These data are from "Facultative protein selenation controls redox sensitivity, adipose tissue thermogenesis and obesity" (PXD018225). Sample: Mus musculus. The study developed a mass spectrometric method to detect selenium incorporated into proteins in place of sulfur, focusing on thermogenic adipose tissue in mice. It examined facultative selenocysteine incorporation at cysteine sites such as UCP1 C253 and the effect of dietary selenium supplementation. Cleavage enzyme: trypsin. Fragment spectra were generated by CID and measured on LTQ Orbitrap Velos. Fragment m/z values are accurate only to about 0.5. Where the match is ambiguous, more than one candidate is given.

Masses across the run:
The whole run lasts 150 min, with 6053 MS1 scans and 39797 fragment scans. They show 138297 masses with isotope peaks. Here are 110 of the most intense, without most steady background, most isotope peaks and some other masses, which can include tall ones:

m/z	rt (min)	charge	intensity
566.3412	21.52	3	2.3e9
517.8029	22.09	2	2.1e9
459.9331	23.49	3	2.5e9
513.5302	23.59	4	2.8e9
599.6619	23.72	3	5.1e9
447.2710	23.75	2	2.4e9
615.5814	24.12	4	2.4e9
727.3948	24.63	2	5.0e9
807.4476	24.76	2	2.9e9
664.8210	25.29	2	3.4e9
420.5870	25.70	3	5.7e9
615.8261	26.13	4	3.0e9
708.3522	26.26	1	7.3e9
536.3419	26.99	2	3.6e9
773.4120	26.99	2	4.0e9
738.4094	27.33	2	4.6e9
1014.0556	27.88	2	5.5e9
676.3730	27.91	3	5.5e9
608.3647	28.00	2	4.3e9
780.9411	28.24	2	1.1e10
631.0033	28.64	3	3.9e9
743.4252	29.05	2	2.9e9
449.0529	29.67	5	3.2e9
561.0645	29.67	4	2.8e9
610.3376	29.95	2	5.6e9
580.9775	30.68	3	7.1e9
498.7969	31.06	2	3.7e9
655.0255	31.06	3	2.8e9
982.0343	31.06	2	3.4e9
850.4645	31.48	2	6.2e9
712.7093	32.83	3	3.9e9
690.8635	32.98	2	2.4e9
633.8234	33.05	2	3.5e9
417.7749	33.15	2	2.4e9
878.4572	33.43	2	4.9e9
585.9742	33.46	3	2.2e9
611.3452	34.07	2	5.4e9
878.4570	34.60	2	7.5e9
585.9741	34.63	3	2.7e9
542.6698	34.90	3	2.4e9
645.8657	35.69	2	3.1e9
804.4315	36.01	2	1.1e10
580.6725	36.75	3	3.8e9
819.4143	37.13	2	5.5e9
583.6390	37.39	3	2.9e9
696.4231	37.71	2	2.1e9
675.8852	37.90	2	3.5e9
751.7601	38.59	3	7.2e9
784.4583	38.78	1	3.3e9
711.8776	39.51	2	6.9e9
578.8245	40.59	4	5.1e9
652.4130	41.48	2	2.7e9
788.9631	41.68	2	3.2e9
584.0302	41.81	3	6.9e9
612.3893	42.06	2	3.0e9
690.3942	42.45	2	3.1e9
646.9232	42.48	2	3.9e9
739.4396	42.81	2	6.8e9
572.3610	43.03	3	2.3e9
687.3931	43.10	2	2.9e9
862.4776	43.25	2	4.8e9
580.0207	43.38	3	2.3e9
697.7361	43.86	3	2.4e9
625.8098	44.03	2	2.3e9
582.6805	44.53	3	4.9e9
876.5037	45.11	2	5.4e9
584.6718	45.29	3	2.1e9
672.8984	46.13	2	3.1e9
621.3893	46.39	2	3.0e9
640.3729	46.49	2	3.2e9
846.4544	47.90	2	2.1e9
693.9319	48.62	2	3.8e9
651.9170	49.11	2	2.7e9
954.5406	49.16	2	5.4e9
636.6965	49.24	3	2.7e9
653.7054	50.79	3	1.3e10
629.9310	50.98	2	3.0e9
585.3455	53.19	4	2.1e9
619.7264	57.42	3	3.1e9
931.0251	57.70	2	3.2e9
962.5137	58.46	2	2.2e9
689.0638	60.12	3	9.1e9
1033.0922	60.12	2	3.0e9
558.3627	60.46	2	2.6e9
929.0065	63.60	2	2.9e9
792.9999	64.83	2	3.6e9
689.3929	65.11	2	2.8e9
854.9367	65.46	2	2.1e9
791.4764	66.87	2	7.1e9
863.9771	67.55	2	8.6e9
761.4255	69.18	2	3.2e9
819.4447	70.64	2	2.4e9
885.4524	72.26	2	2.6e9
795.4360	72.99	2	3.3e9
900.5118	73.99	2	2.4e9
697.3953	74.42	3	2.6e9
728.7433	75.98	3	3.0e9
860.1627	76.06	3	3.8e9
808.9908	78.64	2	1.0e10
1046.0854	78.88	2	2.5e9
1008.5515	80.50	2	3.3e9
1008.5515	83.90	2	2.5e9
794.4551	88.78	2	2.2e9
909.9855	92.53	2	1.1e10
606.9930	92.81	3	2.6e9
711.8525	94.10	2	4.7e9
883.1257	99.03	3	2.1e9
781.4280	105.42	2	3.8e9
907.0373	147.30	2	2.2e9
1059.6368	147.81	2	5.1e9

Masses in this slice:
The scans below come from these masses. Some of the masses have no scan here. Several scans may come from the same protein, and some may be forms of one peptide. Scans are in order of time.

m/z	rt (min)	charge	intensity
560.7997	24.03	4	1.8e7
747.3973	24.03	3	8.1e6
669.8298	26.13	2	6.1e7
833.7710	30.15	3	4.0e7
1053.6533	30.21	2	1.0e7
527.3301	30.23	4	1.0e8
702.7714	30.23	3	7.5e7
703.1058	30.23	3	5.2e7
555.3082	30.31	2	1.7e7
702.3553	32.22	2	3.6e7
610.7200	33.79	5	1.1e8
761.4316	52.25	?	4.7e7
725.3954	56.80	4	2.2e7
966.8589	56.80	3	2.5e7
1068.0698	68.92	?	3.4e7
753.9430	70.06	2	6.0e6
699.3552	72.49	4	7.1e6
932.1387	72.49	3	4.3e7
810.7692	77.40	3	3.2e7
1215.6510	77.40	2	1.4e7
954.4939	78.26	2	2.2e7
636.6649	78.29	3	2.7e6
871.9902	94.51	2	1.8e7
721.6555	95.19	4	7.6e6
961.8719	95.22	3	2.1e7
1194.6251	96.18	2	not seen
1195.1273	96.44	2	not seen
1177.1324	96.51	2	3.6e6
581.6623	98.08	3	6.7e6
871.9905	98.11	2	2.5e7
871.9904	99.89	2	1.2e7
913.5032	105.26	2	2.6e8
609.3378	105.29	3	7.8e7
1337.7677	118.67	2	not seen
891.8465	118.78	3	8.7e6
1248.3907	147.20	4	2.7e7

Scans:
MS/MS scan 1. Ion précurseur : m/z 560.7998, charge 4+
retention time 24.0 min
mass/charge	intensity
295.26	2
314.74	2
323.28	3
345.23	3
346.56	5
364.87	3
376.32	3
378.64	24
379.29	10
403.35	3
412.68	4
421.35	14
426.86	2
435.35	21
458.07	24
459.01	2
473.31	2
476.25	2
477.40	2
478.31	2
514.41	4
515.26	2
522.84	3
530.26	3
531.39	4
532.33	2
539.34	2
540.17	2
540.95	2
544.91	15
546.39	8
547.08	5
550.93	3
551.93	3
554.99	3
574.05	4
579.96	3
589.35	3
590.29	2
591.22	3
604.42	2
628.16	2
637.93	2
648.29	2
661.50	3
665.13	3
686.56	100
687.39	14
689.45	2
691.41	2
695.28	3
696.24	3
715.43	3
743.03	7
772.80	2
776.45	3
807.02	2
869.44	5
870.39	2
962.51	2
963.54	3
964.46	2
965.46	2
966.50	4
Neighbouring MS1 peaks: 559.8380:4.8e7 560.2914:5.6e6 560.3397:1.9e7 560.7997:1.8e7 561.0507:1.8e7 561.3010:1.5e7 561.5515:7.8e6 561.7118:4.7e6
Fragment assignments: 589.35 -> y3 +GK(tmt)R; 637.93 -> y8(2+); 686.56 -> y9(2+) +P; 458.07 -> y9(3+); 743.03 -> y10(2+) +I; 807.02 -> y11(2+) +Q; 378.64 -> b4(2+); 869.44 -> b5 +I; 435.35 -> b5(2+); 966.50 -> b6 +P; 870.39 -> b5 M+1
Shortlist:
#1 (tmt)-M(ox)HNQIPQITC(nem)DGK(tmt)R	98%
From: ATP-dependent RNA helicase DDX1 (Ddx1, Q91VR5)

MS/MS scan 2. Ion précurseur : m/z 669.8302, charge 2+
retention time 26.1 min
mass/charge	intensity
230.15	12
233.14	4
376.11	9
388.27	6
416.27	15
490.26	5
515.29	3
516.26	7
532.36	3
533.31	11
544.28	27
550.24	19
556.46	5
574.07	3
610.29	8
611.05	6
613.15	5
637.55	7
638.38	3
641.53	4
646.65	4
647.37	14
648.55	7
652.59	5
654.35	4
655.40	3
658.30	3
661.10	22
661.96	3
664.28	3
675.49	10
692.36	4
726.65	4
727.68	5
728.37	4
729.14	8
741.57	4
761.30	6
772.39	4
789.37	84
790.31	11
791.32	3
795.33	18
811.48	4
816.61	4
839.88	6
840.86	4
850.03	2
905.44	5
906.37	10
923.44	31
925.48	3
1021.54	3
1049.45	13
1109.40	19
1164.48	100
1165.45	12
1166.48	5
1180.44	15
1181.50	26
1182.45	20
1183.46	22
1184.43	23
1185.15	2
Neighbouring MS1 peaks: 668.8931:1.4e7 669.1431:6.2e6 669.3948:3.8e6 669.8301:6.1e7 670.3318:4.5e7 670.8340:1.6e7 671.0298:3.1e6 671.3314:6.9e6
Fragment assignments: 550.24 -> y4; 664.28 -> y5 +N; 795.33 -> y6 +M; 923.44 -> y7 +Q; 416.27 -> b1 +(tmt)-W; 544.28 -> b2 +Q; 675.49 -> b3 +M; 789.37 -> b4 +N; 1049.45 -> b6 +PY; 1164.48 -> b7 +D; 533.31 -> y4-NH3; 905.44 -> y7-H2O; 906.37 -> y7-NH3; 658.30 -> b3-NH3; 772.39 -> b4-NH3; 388.27 -> a1; 516.26 -> a2; 647.37 -> a3; 1021.54 -> a6; 661.10 -> prec-H2O(2+); 790.31 -> b4 M+1; 1165.45 -> b7 M+1
Shortlist:
#1 (tmt)-WQMNPYDR	99%
From: ATP-dependent RNA helicase DDX1 (Ddx1, Q91VR5)

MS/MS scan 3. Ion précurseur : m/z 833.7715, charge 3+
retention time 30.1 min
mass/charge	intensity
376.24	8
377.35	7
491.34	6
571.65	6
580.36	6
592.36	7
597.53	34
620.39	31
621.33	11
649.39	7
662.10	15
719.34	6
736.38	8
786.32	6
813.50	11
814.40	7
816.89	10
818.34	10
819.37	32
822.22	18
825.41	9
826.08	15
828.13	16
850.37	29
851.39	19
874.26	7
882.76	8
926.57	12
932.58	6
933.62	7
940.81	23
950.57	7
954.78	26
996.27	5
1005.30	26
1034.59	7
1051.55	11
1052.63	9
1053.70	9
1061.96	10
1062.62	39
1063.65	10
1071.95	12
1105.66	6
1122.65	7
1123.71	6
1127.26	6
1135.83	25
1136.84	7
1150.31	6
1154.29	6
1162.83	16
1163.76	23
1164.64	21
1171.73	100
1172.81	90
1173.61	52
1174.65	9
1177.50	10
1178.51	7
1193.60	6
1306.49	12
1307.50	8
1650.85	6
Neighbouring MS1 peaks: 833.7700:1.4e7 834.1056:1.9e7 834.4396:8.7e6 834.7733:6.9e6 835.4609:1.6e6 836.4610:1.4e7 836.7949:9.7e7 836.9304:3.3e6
Fragment assignments: 376.24 -> y1 +K(tmt); 620.39 -> y3 +PF; 950.57 -> y6 +SSR; 1051.55 -> y7 +T; 1122.65 -> y8 +A; 1193.60 -> y9 +A; 597.53 -> y9(2+); 662.10 -> y10(2+) +E; 825.41 -> y13(2+) +PTE; 882.76 -> y14(2+) +N; 954.78 -> y16(2+) +GS; 1005.30 -> y17(2+) +T; 1061.96 -> y18(2+) +N; 491.34 -> b2 +(tmt)-FN; 592.36 -> b3 +T; 649.39 -> b4 +G; 736.38 -> b5 +S; 850.37 -> b6 +N; 1177.50 -> b9 +PTE; 1306.49 -> b10 +E; 819.37 -> b14(2+); 940.81 -> b16(2+) +SR; 932.58 -> y6-H2O; 933.62 -> y6-NH3; 1034.59 -> y7-NH3; 1105.66 -> y8-NH3; 719.34 -> b5-NH3; 580.36 -> b9-H2O(2+); 816.89 -> y13-NH3(2+) or y13-H2O(2+); 828.13 -> prec-H2O(3+); 621.33 -> y3 M+1; 851.39 -> b6 M+1; 1052.63 -> y7 M+1; 1123.71 -> y8 M+1; 1178.51 -> b9 M+1; 1307.50 -> b10 M+1
Shortlist:
#1 (tmt)-FNTGSNPTEEAATSSRPFK(tmt)	99%
From: FYN-binding protein 1 (Fyb1, O35601)

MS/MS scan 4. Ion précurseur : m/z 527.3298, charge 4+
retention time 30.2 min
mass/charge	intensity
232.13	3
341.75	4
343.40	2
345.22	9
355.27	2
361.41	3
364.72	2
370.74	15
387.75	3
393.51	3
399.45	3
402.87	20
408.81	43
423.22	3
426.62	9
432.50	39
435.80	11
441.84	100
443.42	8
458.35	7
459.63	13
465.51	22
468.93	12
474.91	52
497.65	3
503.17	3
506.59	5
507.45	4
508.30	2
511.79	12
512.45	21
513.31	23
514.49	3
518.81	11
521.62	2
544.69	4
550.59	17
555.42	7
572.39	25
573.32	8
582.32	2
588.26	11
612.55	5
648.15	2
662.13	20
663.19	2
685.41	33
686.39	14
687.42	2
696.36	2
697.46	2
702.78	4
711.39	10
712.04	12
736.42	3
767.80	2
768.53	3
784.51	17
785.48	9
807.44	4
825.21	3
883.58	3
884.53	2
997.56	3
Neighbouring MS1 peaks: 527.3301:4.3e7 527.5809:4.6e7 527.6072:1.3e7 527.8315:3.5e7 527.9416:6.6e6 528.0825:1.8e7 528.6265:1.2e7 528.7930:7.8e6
Fragment assignments: 232.13 -> y2 +GR; 345.22 -> y3 +I; 458.35 -> y4 +L; 572.39 -> y5 +N; 685.41 -> y6 +I; 784.51 -> y7 +V; 883.58 -> y8 +V; 997.56 -> y9 +N; 511.79 -> b5(2+); 612.55 -> b7(2+) +SN; 408.81 -> b7(3+); 662.13 -> b8(2+) +V; 441.84 -> b8(3+); 711.39 -> b9(2+) +V; 474.91 -> b9(3+); 825.21 -> b11(2+) +IN; 550.59 -> b11(3+); 588.26 -> b12(3+) +L; 573.32 -> y5 M+1; 686.39 -> y6 M+1; 785.48 -> y7 M+1
Shortlist:
#1 (tmt)-K(tmt)AVQHSNVVINLIGR	99%
From: NADH dehydrogenase [ubiquinone] 1 alpha subcomplex subunit 9, mitochondrial (Ndufa9, Q9DC69)

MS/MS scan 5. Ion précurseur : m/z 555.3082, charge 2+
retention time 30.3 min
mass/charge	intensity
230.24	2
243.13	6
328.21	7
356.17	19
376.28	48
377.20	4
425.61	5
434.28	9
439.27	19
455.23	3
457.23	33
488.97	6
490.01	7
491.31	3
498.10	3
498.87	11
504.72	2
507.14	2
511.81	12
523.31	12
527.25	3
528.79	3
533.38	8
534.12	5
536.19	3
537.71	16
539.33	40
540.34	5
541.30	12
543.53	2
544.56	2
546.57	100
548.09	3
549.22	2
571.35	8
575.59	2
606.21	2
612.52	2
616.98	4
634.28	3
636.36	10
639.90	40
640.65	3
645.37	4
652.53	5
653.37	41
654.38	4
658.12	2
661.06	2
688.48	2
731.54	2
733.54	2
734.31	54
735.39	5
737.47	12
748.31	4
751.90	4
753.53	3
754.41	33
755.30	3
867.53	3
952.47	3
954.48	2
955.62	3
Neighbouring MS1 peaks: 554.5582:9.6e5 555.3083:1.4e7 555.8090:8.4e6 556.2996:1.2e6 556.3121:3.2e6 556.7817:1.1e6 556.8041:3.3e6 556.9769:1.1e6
Fragment assignments: 376.28 -> y1 +K(tmt); 539.33 -> y2 +Y; 653.37 -> y3 +N; 754.41 -> y4 +T; 867.53 -> y5 +I; 434.28 -> y5(2+); 498.87 -> y6(2+) +E; 243.13 -> b2 +(ac)-AE; 356.17 -> b3 +I; 457.23 -> b4 +T; 571.35 -> b5 +N; 734.31 -> b6 +Y; 636.36 -> y3-NH3; 737.47 -> y4-NH3; 439.27 -> b4-H2O; 328.21 -> a3; 546.57 -> prec-H2O(2+); 377.20 -> y1 M+1; 540.34 -> y2 M+1; 654.38 -> y3 M+1; 735.39 -> b6 M+1; 755.30 -> y4 M+1
Shortlist:
#1 (ac)-AEITNYK(tmt)	70%
#2 (ac)-AELTNYK(tmt)	30%
Leucine and isoleucine cannot be told apart here.
From: A kinase anchor protein 9 (Akap9, E9QQ10) (or a close relative)

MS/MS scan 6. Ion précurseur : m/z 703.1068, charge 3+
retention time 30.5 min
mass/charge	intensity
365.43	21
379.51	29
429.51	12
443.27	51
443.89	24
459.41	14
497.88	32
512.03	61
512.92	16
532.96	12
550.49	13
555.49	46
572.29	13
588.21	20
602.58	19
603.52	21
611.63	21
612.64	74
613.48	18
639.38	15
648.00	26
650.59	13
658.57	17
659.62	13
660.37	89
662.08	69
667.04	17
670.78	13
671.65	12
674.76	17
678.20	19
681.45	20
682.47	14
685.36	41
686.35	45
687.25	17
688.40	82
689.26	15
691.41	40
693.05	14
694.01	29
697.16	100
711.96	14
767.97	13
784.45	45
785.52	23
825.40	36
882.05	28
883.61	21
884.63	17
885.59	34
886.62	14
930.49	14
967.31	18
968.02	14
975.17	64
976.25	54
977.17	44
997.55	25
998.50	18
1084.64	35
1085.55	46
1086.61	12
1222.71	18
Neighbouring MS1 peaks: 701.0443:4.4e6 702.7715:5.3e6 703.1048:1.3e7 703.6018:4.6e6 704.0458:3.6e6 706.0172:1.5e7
Fragment assignments: 572.29 -> y5; 685.36 -> y6 +I; 784.45 -> y7 +V; 883.61 -> y8 +V; 997.55 -> y9 +N; 1084.64 -> y10 +S; 379.51 -> b3(2+) +(tmt)-K(tmt)AV; 885.59 -> b4 +Q; 443.27 -> b4(2+); 512.03 -> b5(2+) +H; 555.49 -> b6(2+) +S; 612.64 -> b7(2+) +N; 662.08 -> b8(2+) +V; 767.97 -> b10(2+) +VI; 825.40 -> b11(2+) +N; 785.52 -> y7 M+1; 886.62 -> b4 M+1; 998.50 -> y9 M+1
Shortlist:
#1 (tmt)-K(tmt)AVQHSNVVINLIGR with an M+1 precursor	75%
#2 (tmt)-K(tmt)AVQHSN(deam)VVINLIGR	25%
Either deamidation, or the instrument picked a heavier isotope.
From: NADH dehydrogenase [ubiquinone] 1 alpha subcomplex subunit 9, mitochondrial (Ndufa9, Q9DC69)

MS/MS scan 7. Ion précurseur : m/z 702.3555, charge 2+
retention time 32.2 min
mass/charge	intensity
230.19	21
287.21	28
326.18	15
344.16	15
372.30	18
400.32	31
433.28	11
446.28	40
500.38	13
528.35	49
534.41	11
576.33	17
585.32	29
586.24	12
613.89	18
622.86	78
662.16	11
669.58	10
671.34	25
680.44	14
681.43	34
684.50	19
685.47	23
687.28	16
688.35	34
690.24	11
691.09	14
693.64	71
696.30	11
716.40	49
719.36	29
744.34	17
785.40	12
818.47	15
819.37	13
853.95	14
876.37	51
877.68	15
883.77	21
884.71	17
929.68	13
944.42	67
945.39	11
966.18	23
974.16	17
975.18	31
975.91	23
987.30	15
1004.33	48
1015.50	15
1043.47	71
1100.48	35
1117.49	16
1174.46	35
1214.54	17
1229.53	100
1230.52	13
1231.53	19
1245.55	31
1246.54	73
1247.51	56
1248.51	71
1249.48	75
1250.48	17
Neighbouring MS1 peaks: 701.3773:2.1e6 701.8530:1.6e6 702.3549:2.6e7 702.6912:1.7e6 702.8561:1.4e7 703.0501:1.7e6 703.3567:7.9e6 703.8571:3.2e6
Fragment assignments: 688.35 -> y5; 819.37 -> y6 +M; 876.37 -> y7 +G; 1004.33 -> y8 +Q; 1117.49 -> y9 +L; 287.21 -> b1 +(tmt)-G; 400.32 -> b2 +L; 528.35 -> b3 +Q; 585.32 -> b4 +G; 716.40 -> b5 +M; 944.42 -> b6 +C(nem); 1043.47 -> b7 +V; 1100.48 -> b8 +G; 1229.53 -> b9 +E; 344.16 -> y3-NH3; 372.30 -> a2; 500.38 -> a3; 1015.50 -> a7; 693.64 -> prec-H2O(2+); 586.24 -> b4 M+1; 945.39 -> b6 M+1; 1230.52 -> b9 M+1
Shortlist:
#1 (tmt)-GLQGMC(nem)VGER	99%
From: Peptidyl-prolyl cis-trans isomerase FKBP10 (Fkbp10, Q61576)

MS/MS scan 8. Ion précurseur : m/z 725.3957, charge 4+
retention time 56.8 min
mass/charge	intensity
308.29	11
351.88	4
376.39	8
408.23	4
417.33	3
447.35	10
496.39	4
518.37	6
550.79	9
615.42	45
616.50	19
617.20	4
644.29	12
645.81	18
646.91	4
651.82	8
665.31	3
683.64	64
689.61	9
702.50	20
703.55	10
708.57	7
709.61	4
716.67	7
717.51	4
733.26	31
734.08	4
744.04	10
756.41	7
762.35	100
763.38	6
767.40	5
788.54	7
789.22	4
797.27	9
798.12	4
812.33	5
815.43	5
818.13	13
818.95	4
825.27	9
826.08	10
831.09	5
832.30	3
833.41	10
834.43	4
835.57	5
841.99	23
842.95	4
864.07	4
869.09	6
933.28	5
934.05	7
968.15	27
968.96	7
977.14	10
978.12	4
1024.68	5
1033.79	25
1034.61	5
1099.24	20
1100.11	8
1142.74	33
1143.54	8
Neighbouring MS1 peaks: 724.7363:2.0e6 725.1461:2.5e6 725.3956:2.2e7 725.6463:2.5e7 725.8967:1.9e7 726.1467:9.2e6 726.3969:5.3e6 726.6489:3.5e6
Fragment assignments: 376.39 -> y1 +K(tmt); 447.35 -> y2 +A; 518.37 -> y3 +A; 615.42 -> y4 +P; 308.29 -> y4(2+); 702.50 -> y5 +S; 351.88 -> y5(2+); 833.41 -> y6 +M; 417.33 -> y6(2+); 644.29 -> b8(2+); 708.57 -> b9(2+) +Q; 744.04 -> b10(2+) +A; 869.09 -> b12(2+) +YS; 977.14 -> b14(2+) +ES; 1033.79 -> b15(2+) +L; 1099.24 -> b16(2+) +M; 1142.74 -> b17(2+) +S; 968.15 -> b14-H2O(2+); 616.50 -> y4 M+1; 703.55 -> y5 M+1; 834.43 -> y6 M+1
Shortlist:
#1 (tmt)-GSQDK(tmt)EAIQAYSESLMSPAAK(tmt)	99%
From: Scavenger receptor class B member 1 (Scarb1, Q61009)

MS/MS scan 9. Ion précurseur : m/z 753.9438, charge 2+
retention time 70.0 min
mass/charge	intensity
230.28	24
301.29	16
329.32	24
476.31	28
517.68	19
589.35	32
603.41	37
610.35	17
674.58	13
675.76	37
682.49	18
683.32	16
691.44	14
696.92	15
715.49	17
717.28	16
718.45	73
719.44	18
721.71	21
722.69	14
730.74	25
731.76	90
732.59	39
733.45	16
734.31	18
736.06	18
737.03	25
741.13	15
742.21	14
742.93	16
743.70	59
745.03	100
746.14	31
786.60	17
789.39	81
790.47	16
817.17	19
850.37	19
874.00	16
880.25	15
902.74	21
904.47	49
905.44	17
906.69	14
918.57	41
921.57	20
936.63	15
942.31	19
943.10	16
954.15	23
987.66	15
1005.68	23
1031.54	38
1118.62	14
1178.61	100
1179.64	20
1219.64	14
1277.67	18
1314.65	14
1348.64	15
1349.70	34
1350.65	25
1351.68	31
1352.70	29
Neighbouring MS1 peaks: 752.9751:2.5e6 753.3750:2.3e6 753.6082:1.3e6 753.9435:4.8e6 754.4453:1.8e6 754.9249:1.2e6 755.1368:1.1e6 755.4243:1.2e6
Fragment assignments: 603.41 -> y5; 789.39 -> y7 +GE; 918.57 -> y8 +E; 1031.54 -> y9 +L; 1178.61 -> y10 +F; 329.32 -> b1 +(tmt)-V; 476.31 -> b2 +F; 589.35 -> b3 +L; 718.45 -> b4 +E; 904.47 -> b6 +GE; 1005.68 -> b7 +T; 1118.62 -> b8 +I; 1219.64 -> b9 +T; 301.29 -> a1; 745.03 -> prec-H2O(2+); 719.44 -> b4 M+1; 790.47 -> y7 M+1; 905.44 -> b6 M+1; 1179.64 -> y10 M+1
Shortlist:
#1 (tmt)-VFLEGETITLR	99%
From: Low affinity immunoglobulin gamma Fc region receptor II (Fcgr2, P08101) (or a close relative)

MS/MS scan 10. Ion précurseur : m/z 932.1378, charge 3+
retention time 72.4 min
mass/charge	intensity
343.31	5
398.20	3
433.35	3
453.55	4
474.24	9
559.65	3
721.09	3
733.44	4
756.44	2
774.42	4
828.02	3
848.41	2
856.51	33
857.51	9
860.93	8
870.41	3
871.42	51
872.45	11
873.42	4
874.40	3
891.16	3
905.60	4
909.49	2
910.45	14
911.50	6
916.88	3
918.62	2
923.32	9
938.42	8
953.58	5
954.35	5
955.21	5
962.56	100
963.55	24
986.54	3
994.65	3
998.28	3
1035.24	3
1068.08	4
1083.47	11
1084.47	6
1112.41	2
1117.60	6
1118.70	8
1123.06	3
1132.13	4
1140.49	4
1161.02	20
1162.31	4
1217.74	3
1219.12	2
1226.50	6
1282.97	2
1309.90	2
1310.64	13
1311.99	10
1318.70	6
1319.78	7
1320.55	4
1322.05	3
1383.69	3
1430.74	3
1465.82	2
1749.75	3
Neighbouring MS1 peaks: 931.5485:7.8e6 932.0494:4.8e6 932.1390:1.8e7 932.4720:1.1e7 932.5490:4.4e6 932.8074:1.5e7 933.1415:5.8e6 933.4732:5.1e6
Fragment assignments: 938.42 -> y7; 1140.49 -> y9 +SD; 856.51 -> y12(2+) +K(tmt)TI; 962.56 -> y14(2+) +PD; 1112.41 -> y17(2+) +GQD; 1161.02 -> y18(2+) +P; 1226.50 -> y19(2+) +M; 343.31 -> b1 +(tmt)-L; 474.24 -> b2 +M; 756.44 -> b5 +PGQ; 1083.47 -> b8 +DPD; 828.02 -> b11(2+) +K(tmt)TI; 994.65 -> b14(2+) +SDM; 1068.08 -> b15(2+) +F; 1132.13 -> b16(2+) +Q; 1310.64 -> b19(2+) +NQD; 1123.06 -> b16-H2O(2+); 871.42 -> b6 or b12(2+); 1084.47 -> b8 M+1
Shortlist:
#1 (tmt)-LMPGQDPDK(tmt)TISDMFQNQDR	99%
From: Peptidyl-prolyl cis-trans isomerase FKBP10 (Fkbp10, Q61576)

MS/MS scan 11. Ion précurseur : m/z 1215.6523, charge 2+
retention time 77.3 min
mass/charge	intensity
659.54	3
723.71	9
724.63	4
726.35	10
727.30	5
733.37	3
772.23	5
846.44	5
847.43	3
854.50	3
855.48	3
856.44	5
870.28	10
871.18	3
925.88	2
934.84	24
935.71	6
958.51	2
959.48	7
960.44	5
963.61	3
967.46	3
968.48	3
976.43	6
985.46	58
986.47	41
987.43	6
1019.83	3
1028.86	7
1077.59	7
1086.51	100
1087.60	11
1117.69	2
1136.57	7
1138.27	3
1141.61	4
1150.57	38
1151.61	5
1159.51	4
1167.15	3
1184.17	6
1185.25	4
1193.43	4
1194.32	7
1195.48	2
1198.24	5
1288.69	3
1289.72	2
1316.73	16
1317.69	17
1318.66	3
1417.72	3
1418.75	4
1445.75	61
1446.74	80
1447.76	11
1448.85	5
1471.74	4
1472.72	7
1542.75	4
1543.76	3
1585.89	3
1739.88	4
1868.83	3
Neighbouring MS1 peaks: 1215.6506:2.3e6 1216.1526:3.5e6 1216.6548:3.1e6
Fragment assignments: 985.46 -> y9; 1471.74 -> y11 +K(tmt)E; 963.61 -> y14(2+) +C(nem)LL; 733.37 -> b4; 846.44 -> b5 +L; 959.48 -> b6 +L; 1316.73 -> b7 +K(tmt); 1445.75 -> b8 +E; 723.71 -> b8(2+); 1542.75 -> b9 +P; 934.84 -> b12(2+) +PVE; 1086.51 -> b15(2+) +TSD; 1150.57 -> b16(2+) +Q; 967.46 -> y9-H2O; 968.48 -> y9-NH3; 1288.69 -> a7; 870.28 -> b11(2+) or y8-H2O; 847.43 -> b5 M+1; 960.44 -> b6 M+1; 986.47 -> y9 M+1; 1543.76 -> b9 M+1
Shortlist:
#1 (tmt)-STSC(nem)LLK(tmt)EPPVETSDQL	99%
From: Testis-expressed protein 2 (Tex2, Q6ZPJ0)

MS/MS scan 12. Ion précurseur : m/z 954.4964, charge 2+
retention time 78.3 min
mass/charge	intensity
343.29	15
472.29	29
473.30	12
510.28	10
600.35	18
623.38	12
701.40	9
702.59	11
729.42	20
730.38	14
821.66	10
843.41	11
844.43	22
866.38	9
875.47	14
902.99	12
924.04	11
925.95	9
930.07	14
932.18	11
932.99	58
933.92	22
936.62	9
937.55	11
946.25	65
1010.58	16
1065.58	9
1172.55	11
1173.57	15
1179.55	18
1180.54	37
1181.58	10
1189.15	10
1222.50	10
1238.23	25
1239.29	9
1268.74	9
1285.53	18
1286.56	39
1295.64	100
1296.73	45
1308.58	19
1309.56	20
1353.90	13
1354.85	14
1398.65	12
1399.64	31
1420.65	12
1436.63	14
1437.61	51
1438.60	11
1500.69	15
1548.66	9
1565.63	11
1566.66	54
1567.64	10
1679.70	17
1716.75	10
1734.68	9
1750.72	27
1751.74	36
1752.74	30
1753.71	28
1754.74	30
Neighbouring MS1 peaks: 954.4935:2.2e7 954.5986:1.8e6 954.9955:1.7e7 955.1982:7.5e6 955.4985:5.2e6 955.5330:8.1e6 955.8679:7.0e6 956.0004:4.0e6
Fragment assignments: 510.28 -> y4; 623.38 -> y5 +L; 1065.58 -> y8 +C(nem)TL; 1179.55 -> y9 +N; 1308.58 -> y10 +E; 1436.63 -> y11 +Q; 1565.63 -> y12 +E; 343.29 -> b1 +(tmt)-L; 472.29 -> b2 +E; 600.35 -> b3 +Q; 729.42 -> b4 +E; 843.41 -> b5 +N; 1172.55 -> b7 +C(nem)T; 1285.53 -> b8 +L; 1398.65 -> b9 +L; 1548.66 -> y12-NH3; 1716.75 -> b12-NH3; 701.40 -> a4; 473.30 -> b2 M+1
Shortlist:
#1 (tmt)-LEQENC(nem)TLLTSFR	99%
From: WD repeat and FYVE domain-containing protein 2 (Wdfy2, Q8BUB4)

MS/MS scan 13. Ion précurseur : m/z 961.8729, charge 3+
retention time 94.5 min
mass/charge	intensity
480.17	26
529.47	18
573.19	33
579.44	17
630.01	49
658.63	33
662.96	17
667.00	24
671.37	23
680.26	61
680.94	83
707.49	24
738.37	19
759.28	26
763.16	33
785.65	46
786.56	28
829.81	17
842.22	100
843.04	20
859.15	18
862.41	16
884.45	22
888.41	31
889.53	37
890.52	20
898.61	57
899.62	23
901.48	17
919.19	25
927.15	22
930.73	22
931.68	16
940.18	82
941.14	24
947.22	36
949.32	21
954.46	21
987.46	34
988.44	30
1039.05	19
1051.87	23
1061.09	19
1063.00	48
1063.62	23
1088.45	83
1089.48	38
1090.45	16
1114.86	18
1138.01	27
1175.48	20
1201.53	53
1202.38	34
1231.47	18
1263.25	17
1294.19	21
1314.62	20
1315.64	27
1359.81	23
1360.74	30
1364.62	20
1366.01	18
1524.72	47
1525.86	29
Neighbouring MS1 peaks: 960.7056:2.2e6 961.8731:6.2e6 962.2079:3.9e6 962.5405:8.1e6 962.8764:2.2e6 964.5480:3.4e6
Fragment assignments: 759.28 -> y5; 888.41 -> y6 +E; 987.46 -> y7 +V; 1088.45 -> y8 +T; 1201.53 -> y9 +L; 1314.62 -> y10 +L; 1524.72 -> y12 +PL; 763.16 -> y12(2+); 529.47 -> b5(2+); 630.01 -> b7(2+) +SN; 1359.81 -> b8 +T; 680.26 -> b8(2+); 785.65 -> b10(2+) +PL; 842.22 -> b11(2+) +L; 898.61 -> b12(2+) +L; 949.32 -> b13(2+) +T; 1063.00 -> b15(2+) +VE; 954.46 -> y16-H2O(2+); 889.53 -> b12-H2O(2+); 940.18 -> b13-H2O(2+); 1089.48 -> y8 M+1; 1202.38 -> y9 M+1; 1525.86 -> y12 M+1
Shortlist:
#1 (tmt)-K(tmt)IEEVSNTPLLLTVEVQEC(nem)R	99%
From: Testis-expressed protein 2 (Tex2, Q6ZPJ0)

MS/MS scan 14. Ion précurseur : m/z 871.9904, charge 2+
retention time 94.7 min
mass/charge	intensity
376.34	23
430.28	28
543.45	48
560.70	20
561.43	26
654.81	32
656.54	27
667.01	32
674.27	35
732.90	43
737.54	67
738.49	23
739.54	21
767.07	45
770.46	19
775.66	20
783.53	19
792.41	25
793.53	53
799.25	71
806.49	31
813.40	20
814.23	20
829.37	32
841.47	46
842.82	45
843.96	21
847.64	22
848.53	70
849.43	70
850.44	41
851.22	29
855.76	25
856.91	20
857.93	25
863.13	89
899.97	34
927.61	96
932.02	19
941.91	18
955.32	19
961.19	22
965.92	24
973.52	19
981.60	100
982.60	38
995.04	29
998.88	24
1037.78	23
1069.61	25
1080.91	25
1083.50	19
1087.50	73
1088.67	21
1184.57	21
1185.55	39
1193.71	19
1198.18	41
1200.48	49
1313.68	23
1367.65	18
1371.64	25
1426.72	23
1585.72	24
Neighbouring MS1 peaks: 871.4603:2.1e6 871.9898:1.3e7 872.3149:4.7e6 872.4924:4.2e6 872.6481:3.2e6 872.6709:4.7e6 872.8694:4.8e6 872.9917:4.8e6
Fragment assignments: 674.27 -> y5; 973.52 -> y8 +AVE; 1087.50 -> y9 +N; 1200.48 -> y10 +I; 1313.68 -> y11 +L; 1426.72 -> y12 +L; 430.28 -> b2 +(tmt)-SL; 543.45 -> b3 +L; 656.54 -> b4 +I; 770.46 -> b5 +N; 841.47 -> b6 +A; 1069.61 -> b8 +VE; 863.13 -> prec-H2O(2+); 1088.67 -> y9 M+1
Shortlist:
#1 (tmt)-SLLINAVEASC(nem)IR	99%
From: Pyrroline-5-carboxylate reductase 2 (Pycr2, Q922Q4) (or a close relative)

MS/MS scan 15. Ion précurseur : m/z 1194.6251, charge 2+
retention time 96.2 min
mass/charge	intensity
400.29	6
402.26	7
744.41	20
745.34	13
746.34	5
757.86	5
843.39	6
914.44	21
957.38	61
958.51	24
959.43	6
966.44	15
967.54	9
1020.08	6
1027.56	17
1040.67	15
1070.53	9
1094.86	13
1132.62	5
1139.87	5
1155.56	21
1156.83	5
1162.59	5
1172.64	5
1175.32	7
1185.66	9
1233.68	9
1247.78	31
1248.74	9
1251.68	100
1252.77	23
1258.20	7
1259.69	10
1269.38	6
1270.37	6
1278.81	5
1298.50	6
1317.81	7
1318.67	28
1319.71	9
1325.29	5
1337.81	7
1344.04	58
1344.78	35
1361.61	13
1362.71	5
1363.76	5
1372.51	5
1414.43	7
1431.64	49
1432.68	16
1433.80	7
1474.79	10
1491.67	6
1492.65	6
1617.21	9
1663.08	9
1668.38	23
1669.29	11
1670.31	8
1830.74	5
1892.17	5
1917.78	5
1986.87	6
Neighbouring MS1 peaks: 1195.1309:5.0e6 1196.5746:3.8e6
Fragment assignments: 402.26 -> y3 +QVR; 957.38 -> y8; 1070.53 -> y9 +I; 1233.68 -> y10 +Y; 1361.61 -> y11 +Q; 1474.79 -> y12 +I; 1830.74 -> y15 +C(nem)GA; 1917.78 -> y16 +S; 400.29 -> b2 +(tmt)-VA; 914.44 -> b7; 1027.56 -> b8 +I; 1155.56 -> b9 +Q; 1318.67 -> b10 +Y; 1431.64 -> b11 +I; 1986.87 -> b16; 1185.66 -> prec-H2O(2+); 958.51 -> y8 M+1; 1319.71 -> b10 M+1; 1362.71 -> y11 M+1; 1432.68 -> b11 M+1
Shortlist:
#1 (tmt)-VAASC(nem)GAIQYIPTELDQVR	99%
From: Eukaryotic translation initiation factor 3 subunit M (Eif3m, Q99JX4)

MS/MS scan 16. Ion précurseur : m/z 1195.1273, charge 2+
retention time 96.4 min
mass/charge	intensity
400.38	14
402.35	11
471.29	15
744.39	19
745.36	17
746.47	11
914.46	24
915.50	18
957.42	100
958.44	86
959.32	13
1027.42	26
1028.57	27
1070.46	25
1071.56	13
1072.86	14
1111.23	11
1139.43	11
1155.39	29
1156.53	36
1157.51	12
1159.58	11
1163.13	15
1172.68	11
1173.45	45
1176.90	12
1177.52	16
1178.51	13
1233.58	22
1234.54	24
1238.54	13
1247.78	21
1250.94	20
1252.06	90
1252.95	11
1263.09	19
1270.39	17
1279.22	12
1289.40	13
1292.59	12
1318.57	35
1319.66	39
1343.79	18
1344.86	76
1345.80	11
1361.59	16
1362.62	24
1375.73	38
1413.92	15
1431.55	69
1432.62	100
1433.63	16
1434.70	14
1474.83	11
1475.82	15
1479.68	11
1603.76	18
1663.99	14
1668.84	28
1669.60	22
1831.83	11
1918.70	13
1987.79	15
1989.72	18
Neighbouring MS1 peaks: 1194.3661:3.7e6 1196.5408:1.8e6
Against scan 15, the neutral mass is about 1.00 Da heavier. Recurring here: scan 15's b2, b7, b8, y3, y8, y9 and y10.
Fragment assignments: 402.35 -> y3 +QVR; 957.42 -> y8; 1070.46 -> y9 +I; 1233.58 -> y10 +Y; 1362.62 -> y11 +Q(deam); 1475.82 -> y12 +I; 1603.76 -> y14 +GA; 1831.83 -> y15 +C(nem); 1918.70 -> y16 +S; 1989.72 -> y17 +A; 400.38 -> b2 +(tmt)-VA; 471.29 -> b3 +A; 914.46 -> b7; 1027.42 -> b8 +I; 1156.53 -> b9 +Q(deam); 1319.66 -> b10 +Y; 1432.62 -> b11 +I; 1987.79 -> b16; 1139.43 -> b9-NH3; 1071.56 -> y9 M+1; 1157.51 -> b9 M+1; 1433.63 -> b11 M+1
Shortlist:
#1 (tmt)-VAASC(nem)GAIQ(deam)YIPTELDQVR	90%
From: Eukaryotic translation initiation factor 3 subunit M (Eif3m, Q99JX4)

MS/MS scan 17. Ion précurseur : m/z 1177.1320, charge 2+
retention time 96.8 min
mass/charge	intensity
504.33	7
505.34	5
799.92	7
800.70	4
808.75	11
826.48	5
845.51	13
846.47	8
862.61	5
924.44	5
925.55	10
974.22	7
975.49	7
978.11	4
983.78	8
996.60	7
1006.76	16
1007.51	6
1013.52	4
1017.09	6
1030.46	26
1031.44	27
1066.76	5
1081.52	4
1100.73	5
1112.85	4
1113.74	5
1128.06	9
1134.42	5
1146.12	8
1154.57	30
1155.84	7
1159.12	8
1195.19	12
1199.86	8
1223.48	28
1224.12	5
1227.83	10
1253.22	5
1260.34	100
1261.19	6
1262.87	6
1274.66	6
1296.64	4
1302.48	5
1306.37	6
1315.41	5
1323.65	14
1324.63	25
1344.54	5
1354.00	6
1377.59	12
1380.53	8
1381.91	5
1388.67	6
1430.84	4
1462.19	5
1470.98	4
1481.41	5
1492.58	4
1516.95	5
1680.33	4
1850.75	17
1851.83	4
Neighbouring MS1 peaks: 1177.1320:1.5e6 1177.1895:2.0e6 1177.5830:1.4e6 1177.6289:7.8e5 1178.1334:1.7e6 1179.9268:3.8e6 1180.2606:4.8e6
Fragment assignments: no assignments
Shortlist: no peptide assigned

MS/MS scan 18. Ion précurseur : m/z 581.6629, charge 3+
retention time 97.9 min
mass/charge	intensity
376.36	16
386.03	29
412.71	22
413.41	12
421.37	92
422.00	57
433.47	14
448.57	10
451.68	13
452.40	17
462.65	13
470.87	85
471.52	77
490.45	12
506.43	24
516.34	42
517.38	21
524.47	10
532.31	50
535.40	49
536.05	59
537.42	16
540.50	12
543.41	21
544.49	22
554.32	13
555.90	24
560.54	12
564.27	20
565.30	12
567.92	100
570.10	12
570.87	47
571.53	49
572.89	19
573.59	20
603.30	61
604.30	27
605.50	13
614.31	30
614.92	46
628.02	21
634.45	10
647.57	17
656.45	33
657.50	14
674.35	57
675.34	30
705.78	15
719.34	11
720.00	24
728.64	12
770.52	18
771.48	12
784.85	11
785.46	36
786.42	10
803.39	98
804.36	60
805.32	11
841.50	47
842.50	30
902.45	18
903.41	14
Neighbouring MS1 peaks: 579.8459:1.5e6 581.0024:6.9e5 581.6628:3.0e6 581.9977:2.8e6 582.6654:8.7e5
Same neutral mass as scan 14, at another charge, but 3 min later. The peaks in common include that scan's b3, b4, b5, b6 and y5.
Fragment assignments: 516.34 -> y3 +C(nem)IR; 603.30 -> y4 +S; 674.35 -> y5 +A; 803.39 -> y6 +E; 902.45 -> y7 +V; 451.68 -> y7(2+); 544.49 -> y9(2+) +NA; 543.41 -> b3 +(tmt)-SLL; 656.45 -> b4 +I; 770.52 -> b5 +N; 841.50 -> b6 +A; 421.37 -> b6(2+); 470.87 -> b7(2+) +V; 535.40 -> b8(2+) +E; 570.87 -> b9(2+) +A; 728.64 -> b11(2+) +SC(nem); 604.30 -> y4 M+1; 675.34 -> y5 M+1; 804.36 -> y6 M+1; 842.50 -> b6 M+1
Shortlist:
#1 (tmt)-SLLINAVEASC(nem)IR	99%
From: Pyrroline-5-carboxylate reductase 2 (Pycr2, Q922Q4) (or a close relative)

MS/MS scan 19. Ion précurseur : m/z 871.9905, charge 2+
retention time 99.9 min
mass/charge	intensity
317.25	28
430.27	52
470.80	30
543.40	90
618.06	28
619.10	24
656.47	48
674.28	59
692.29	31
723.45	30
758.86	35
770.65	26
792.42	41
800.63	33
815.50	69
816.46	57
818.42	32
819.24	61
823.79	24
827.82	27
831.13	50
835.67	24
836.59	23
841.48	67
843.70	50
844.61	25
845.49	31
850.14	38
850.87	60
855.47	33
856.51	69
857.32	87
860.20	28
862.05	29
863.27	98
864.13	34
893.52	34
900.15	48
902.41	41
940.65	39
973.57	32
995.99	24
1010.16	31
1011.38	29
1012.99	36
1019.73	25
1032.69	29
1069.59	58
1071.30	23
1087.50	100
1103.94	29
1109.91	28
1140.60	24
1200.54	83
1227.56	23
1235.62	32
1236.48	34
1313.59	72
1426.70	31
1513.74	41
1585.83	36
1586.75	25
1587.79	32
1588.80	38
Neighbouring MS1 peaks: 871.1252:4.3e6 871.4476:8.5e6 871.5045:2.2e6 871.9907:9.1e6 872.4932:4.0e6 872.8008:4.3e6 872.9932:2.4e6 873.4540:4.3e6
Same precursor as scan 14, but 5 min later. Recurring here: scan 14's b6, b8, y5, y8, y9, y10, y11 and y12.
Fragment assignments: 674.28 -> y5; 902.41 -> y7 +VE; 973.57 -> y8 +A; 1087.50 -> y9 +N; 1200.54 -> y10 +I; 1313.59 -> y11 +L; 1426.70 -> y12 +L; 317.25 -> b1 +(tmt)-S; 430.27 -> b2 +L; 543.40 -> b3 +L; 656.47 -> b4 +I; 770.65 -> b5 +N; 841.48 -> b6 +A; 940.65 -> b7 +V; 1069.59 -> b8 +E; 1140.60 -> b9 +A; 1227.56 -> b10 +S; 863.27 -> prec-H2O(2+)
Shortlist:
#1 (tmt)-SLLINAVEASC(nem)IR	99%
From: Pyrroline-5-carboxylate reductase 2 (Pycr2, Q922Q4) (or a close relative)

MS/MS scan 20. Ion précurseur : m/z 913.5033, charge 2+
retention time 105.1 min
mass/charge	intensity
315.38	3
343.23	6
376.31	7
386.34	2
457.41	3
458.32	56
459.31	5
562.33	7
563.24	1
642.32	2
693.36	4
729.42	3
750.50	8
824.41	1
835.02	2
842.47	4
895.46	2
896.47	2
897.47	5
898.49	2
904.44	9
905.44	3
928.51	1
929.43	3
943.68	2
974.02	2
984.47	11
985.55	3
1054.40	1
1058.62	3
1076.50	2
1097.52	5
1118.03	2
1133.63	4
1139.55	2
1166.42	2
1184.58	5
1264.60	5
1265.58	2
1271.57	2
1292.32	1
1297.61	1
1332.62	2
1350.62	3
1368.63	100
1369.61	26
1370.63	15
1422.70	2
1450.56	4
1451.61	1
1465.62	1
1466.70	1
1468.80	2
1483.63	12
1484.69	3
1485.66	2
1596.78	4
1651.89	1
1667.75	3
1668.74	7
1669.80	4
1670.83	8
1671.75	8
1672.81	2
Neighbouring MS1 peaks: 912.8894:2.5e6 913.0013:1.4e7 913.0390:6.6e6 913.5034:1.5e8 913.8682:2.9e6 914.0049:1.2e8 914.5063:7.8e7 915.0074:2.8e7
Fragment assignments: 376.31 -> y1 +K(tmt); 562.33 -> y2 +W; 693.36 -> y3 +M; 750.50 -> y4 +G; 897.47 -> y5 +F; 984.47 -> y6 +S; 1097.52 -> y7 +L; 1184.58 -> y8 +S; 1271.57 -> y9 +S; 1368.63 -> y10 +P; 1483.63 -> y11 +D; 343.23 -> b1 +(tmt)-I; 458.32 -> b2 +D; 642.32 -> b4 +PS; 729.42 -> b5 +S; 842.47 -> b6 +L; 929.43 -> b7 +S; 1133.63 -> b9 +FG; 1264.60 -> b10 +M; 1450.56 -> b11 +W; 1350.62 -> y10-H2O; 824.41 -> b6-H2O; 1058.62 -> b8-H2O; 904.44 -> prec-H2O(2+); 459.31 -> b2 M+1; 563.24 -> y2 M+1; 898.49 -> y5 M+1; 985.55 -> y6 M+1; 1265.58 -> b10 M+1; 1369.61 -> y10 M+1; 1451.61 -> b11 M+1; 1484.69 -> y11 M+1
Shortlist:
#1 (tmt)-IDPSSLSFGMWK(tmt)	99%
From: Scavenger receptor class B member 1 (Scarb1, Q61009)

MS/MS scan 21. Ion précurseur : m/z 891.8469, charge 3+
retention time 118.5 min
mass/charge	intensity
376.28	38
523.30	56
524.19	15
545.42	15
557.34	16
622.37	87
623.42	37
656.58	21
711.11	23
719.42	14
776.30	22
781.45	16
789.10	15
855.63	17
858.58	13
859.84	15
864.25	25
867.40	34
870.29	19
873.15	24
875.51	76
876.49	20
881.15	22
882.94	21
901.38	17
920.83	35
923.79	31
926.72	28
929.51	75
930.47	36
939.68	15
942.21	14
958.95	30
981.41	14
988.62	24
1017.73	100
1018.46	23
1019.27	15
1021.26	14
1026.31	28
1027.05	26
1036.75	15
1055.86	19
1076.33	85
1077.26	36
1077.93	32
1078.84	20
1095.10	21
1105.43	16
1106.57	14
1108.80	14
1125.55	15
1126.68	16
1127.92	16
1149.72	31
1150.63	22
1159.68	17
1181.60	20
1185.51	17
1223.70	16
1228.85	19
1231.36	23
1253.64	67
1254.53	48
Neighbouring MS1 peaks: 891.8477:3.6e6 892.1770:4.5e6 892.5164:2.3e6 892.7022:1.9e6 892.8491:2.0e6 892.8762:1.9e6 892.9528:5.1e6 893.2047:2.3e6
Fragment assignments: 376.28 -> y1 +K(tmt); 523.30 -> y2 +F; 622.37 -> y3 +V; 1036.75 -> y7; 711.11 -> y11(2+); 873.15 -> y14(2+) +PVQ; 858.58 -> b6; 929.51 -> b7 +A; 1125.55 -> b9 +PV; 1253.64 -> b10 +Q; 719.42 -> b12(2+) +PS; 1027.05 -> b18(2+); 1076.33 -> b19(2+) +V; 1149.72 -> b20(2+) +F; 1017.73 -> b18-H2O(2+); 524.19 -> y2 M+1; 623.42 -> y3 M+1; 930.47 -> b7 M+1; 1254.53 -> b10 M+1
Shortlist:
#1 (tmt)-LEAVSEAPVQPSLSIDSVVFK(tmt)	99%
From: A kinase anchor protein 9 (Akap9, E9QQ10)

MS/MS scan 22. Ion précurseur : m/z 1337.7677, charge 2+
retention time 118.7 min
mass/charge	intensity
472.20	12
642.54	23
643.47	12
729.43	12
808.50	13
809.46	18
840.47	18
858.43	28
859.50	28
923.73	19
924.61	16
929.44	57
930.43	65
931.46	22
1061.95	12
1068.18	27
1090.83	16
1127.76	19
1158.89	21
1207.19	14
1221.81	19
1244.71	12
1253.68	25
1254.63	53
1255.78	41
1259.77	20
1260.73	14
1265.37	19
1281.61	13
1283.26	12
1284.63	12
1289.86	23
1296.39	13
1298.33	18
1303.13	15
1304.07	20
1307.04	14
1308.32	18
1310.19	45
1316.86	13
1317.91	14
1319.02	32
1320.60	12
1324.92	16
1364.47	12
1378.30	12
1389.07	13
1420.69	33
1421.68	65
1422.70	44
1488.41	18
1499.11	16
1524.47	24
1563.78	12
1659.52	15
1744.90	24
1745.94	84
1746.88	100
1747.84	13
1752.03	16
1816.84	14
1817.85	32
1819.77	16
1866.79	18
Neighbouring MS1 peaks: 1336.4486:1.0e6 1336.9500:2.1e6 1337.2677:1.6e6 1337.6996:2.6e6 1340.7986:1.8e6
Fragment assignments: 808.50 -> y5; 1420.69 -> y11; 1744.90 -> y14 +PVQ; 472.20 -> b2 +(tmt)-LE; 729.43 -> b5 +AVS; 858.43 -> b6 +E; 929.44 -> b7 +A; 1253.68 -> b10 +PVQ; 840.47 -> b6-H2O
Shortlist:
#1 (tmt)-LEAVSEAPVQPSLSIDSVVFK(tmt) with an M+1 precursor	75%
#2 (tmt)-LEAVSEAPVQ(deam)PSLSIDSVVFK(tmt)	15%
Either deamidation, or the instrument picked a heavier isotope.
From: A kinase anchor protein 9 (Akap9, E9QQ10)

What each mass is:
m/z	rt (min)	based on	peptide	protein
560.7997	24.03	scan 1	(tmt)-M(ox)HNQIPQITC(nem)DGK(tmt)R	Ddx1
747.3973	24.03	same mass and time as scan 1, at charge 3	(tmt)-M(ox)HNQIPQITC(nem)DGK(tmt)R	Ddx1
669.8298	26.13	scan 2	(tmt)-WQMNPYDR	Ddx1
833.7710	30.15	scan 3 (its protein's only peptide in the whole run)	(tmt)-FNTGSNPTEEAATSSRPFK(tmt)	Fyb1 (rests on one peptide)
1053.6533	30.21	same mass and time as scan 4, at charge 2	(tmt)-K(tmt)AVQHSNVVINLIGR	Ndufa9
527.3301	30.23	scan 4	(tmt)-K(tmt)AVQHSNVVINLIGR	Ndufa9
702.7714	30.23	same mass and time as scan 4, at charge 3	(tmt)-K(tmt)AVQHSNVVINLIGR	Ndufa9
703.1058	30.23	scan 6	(tmt)-K(tmt)AVQHSNVVINLIGR with an M+1 precursor (uncertain)	Ndufa9
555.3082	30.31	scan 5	(ac)-AEITNYK(tmt) (I or L uncertain)	Akap9 (or a close relative)
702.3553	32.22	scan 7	(tmt)-GLQGMC(nem)VGER	Fkbp10
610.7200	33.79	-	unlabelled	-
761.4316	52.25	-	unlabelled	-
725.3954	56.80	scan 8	(tmt)-GSQDK(tmt)EAIQAYSESLMSPAAK(tmt)	Scarb1
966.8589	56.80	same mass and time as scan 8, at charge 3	(tmt)-GSQDK(tmt)EAIQAYSESLMSPAAK(tmt)	Scarb1
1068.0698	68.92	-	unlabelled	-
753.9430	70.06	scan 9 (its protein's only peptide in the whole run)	(tmt)-VFLEGETITLR	Fcgr2 (or a close relative) (rests on one peptide)
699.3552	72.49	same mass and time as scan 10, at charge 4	(tmt)-LMPGQDPDK(tmt)TISDMFQNQDR	Fkbp10
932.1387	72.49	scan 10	(tmt)-LMPGQDPDK(tmt)TISDMFQNQDR	Fkbp10
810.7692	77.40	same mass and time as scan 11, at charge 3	(tmt)-STSC(nem)LLK(tmt)EPPVETSDQL	Tex2
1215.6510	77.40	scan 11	(tmt)-STSC(nem)LLK(tmt)EPPVETSDQL	Tex2
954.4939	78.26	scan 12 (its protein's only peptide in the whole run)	(tmt)-LEQENC(nem)TLLTSFR	Wdfy2 (rests on one peptide)
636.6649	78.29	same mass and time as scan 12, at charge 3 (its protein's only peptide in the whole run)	(tmt)-LEQENC(nem)TLLTSFR	Wdfy2 (rests on one peptide)
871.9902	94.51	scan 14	(tmt)-SLLINAVEASC(nem)IR	Pycr2 (or a close relative)
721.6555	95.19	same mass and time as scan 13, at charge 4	(tmt)-K(tmt)IEEVSNTPLLLTVEVQEC(nem)R	Tex2
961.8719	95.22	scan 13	(tmt)-K(tmt)IEEVSNTPLLLTVEVQEC(nem)R	Tex2
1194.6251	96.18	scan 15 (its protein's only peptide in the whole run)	(tmt)-VAASC(nem)GAIQYIPTELDQVR	Eif3m (rests on one peptide)
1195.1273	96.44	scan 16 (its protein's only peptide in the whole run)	(tmt)-VAASC(nem)GAIQ(deam)YIPTELDQVR	Eif3m (rests on one peptide)
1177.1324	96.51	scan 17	unlabelled	-
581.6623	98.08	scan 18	(tmt)-SLLINAVEASC(nem)IR	Pycr2 (or a close relative)
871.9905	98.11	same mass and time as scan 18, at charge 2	(tmt)-SLLINAVEASC(nem)IR	Pycr2 (or a close relative)
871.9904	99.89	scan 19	(tmt)-SLLINAVEASC(nem)IR	Pycr2 (or a close relative)
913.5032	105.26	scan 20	(tmt)-IDPSSLSFGMWK(tmt)	Scarb1
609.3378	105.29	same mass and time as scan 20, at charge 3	(tmt)-IDPSSLSFGMWK(tmt)	Scarb1
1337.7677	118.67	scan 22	(tmt)-LEAVSEAPVQPSLSIDSVVFK(tmt) with an M+1 precursor (uncertain)	Akap9
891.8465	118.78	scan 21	(tmt)-LEAVSEAPVQPSLSIDSVVFK(tmt)	Akap9
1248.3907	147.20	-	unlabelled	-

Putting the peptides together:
- Scans 1 and 2: 2 peptides of ATP-dependent RNA helicase DDX1 (Ddx1, Q91VR5). These scans cover residues 91-98 and 387-400 of its 740 residues.
- Scans 5, 21 and 22: 2 peptides of A kinase anchor protein 9 (Akap9, E9QQ10). These scans cover residues 552-558 and 1316-1336 of its 3779 residues. 1 of the peptides could also come from a close relative.
- Scans 7 and 10: 2 peptides of Peptidyl-prolyl cis-trans isomerase FKBP10 (Fkbp10, Q61576). These scans cover residues 441-450 and 536-555 of its 581 residues.
- Scans 8 and 20: 2 peptides of Scavenger receptor class B member 1 (Scarb1, Q61009). These scans cover residues 46-57 and 480-500 of its 509 residues.
- Scans 11 and 13: 2 peptides of Testis-expressed protein 2 (Tex2, Q6ZPJ0). These scans cover residues 1013-1032 and 1112-1128 of its 1128 residues.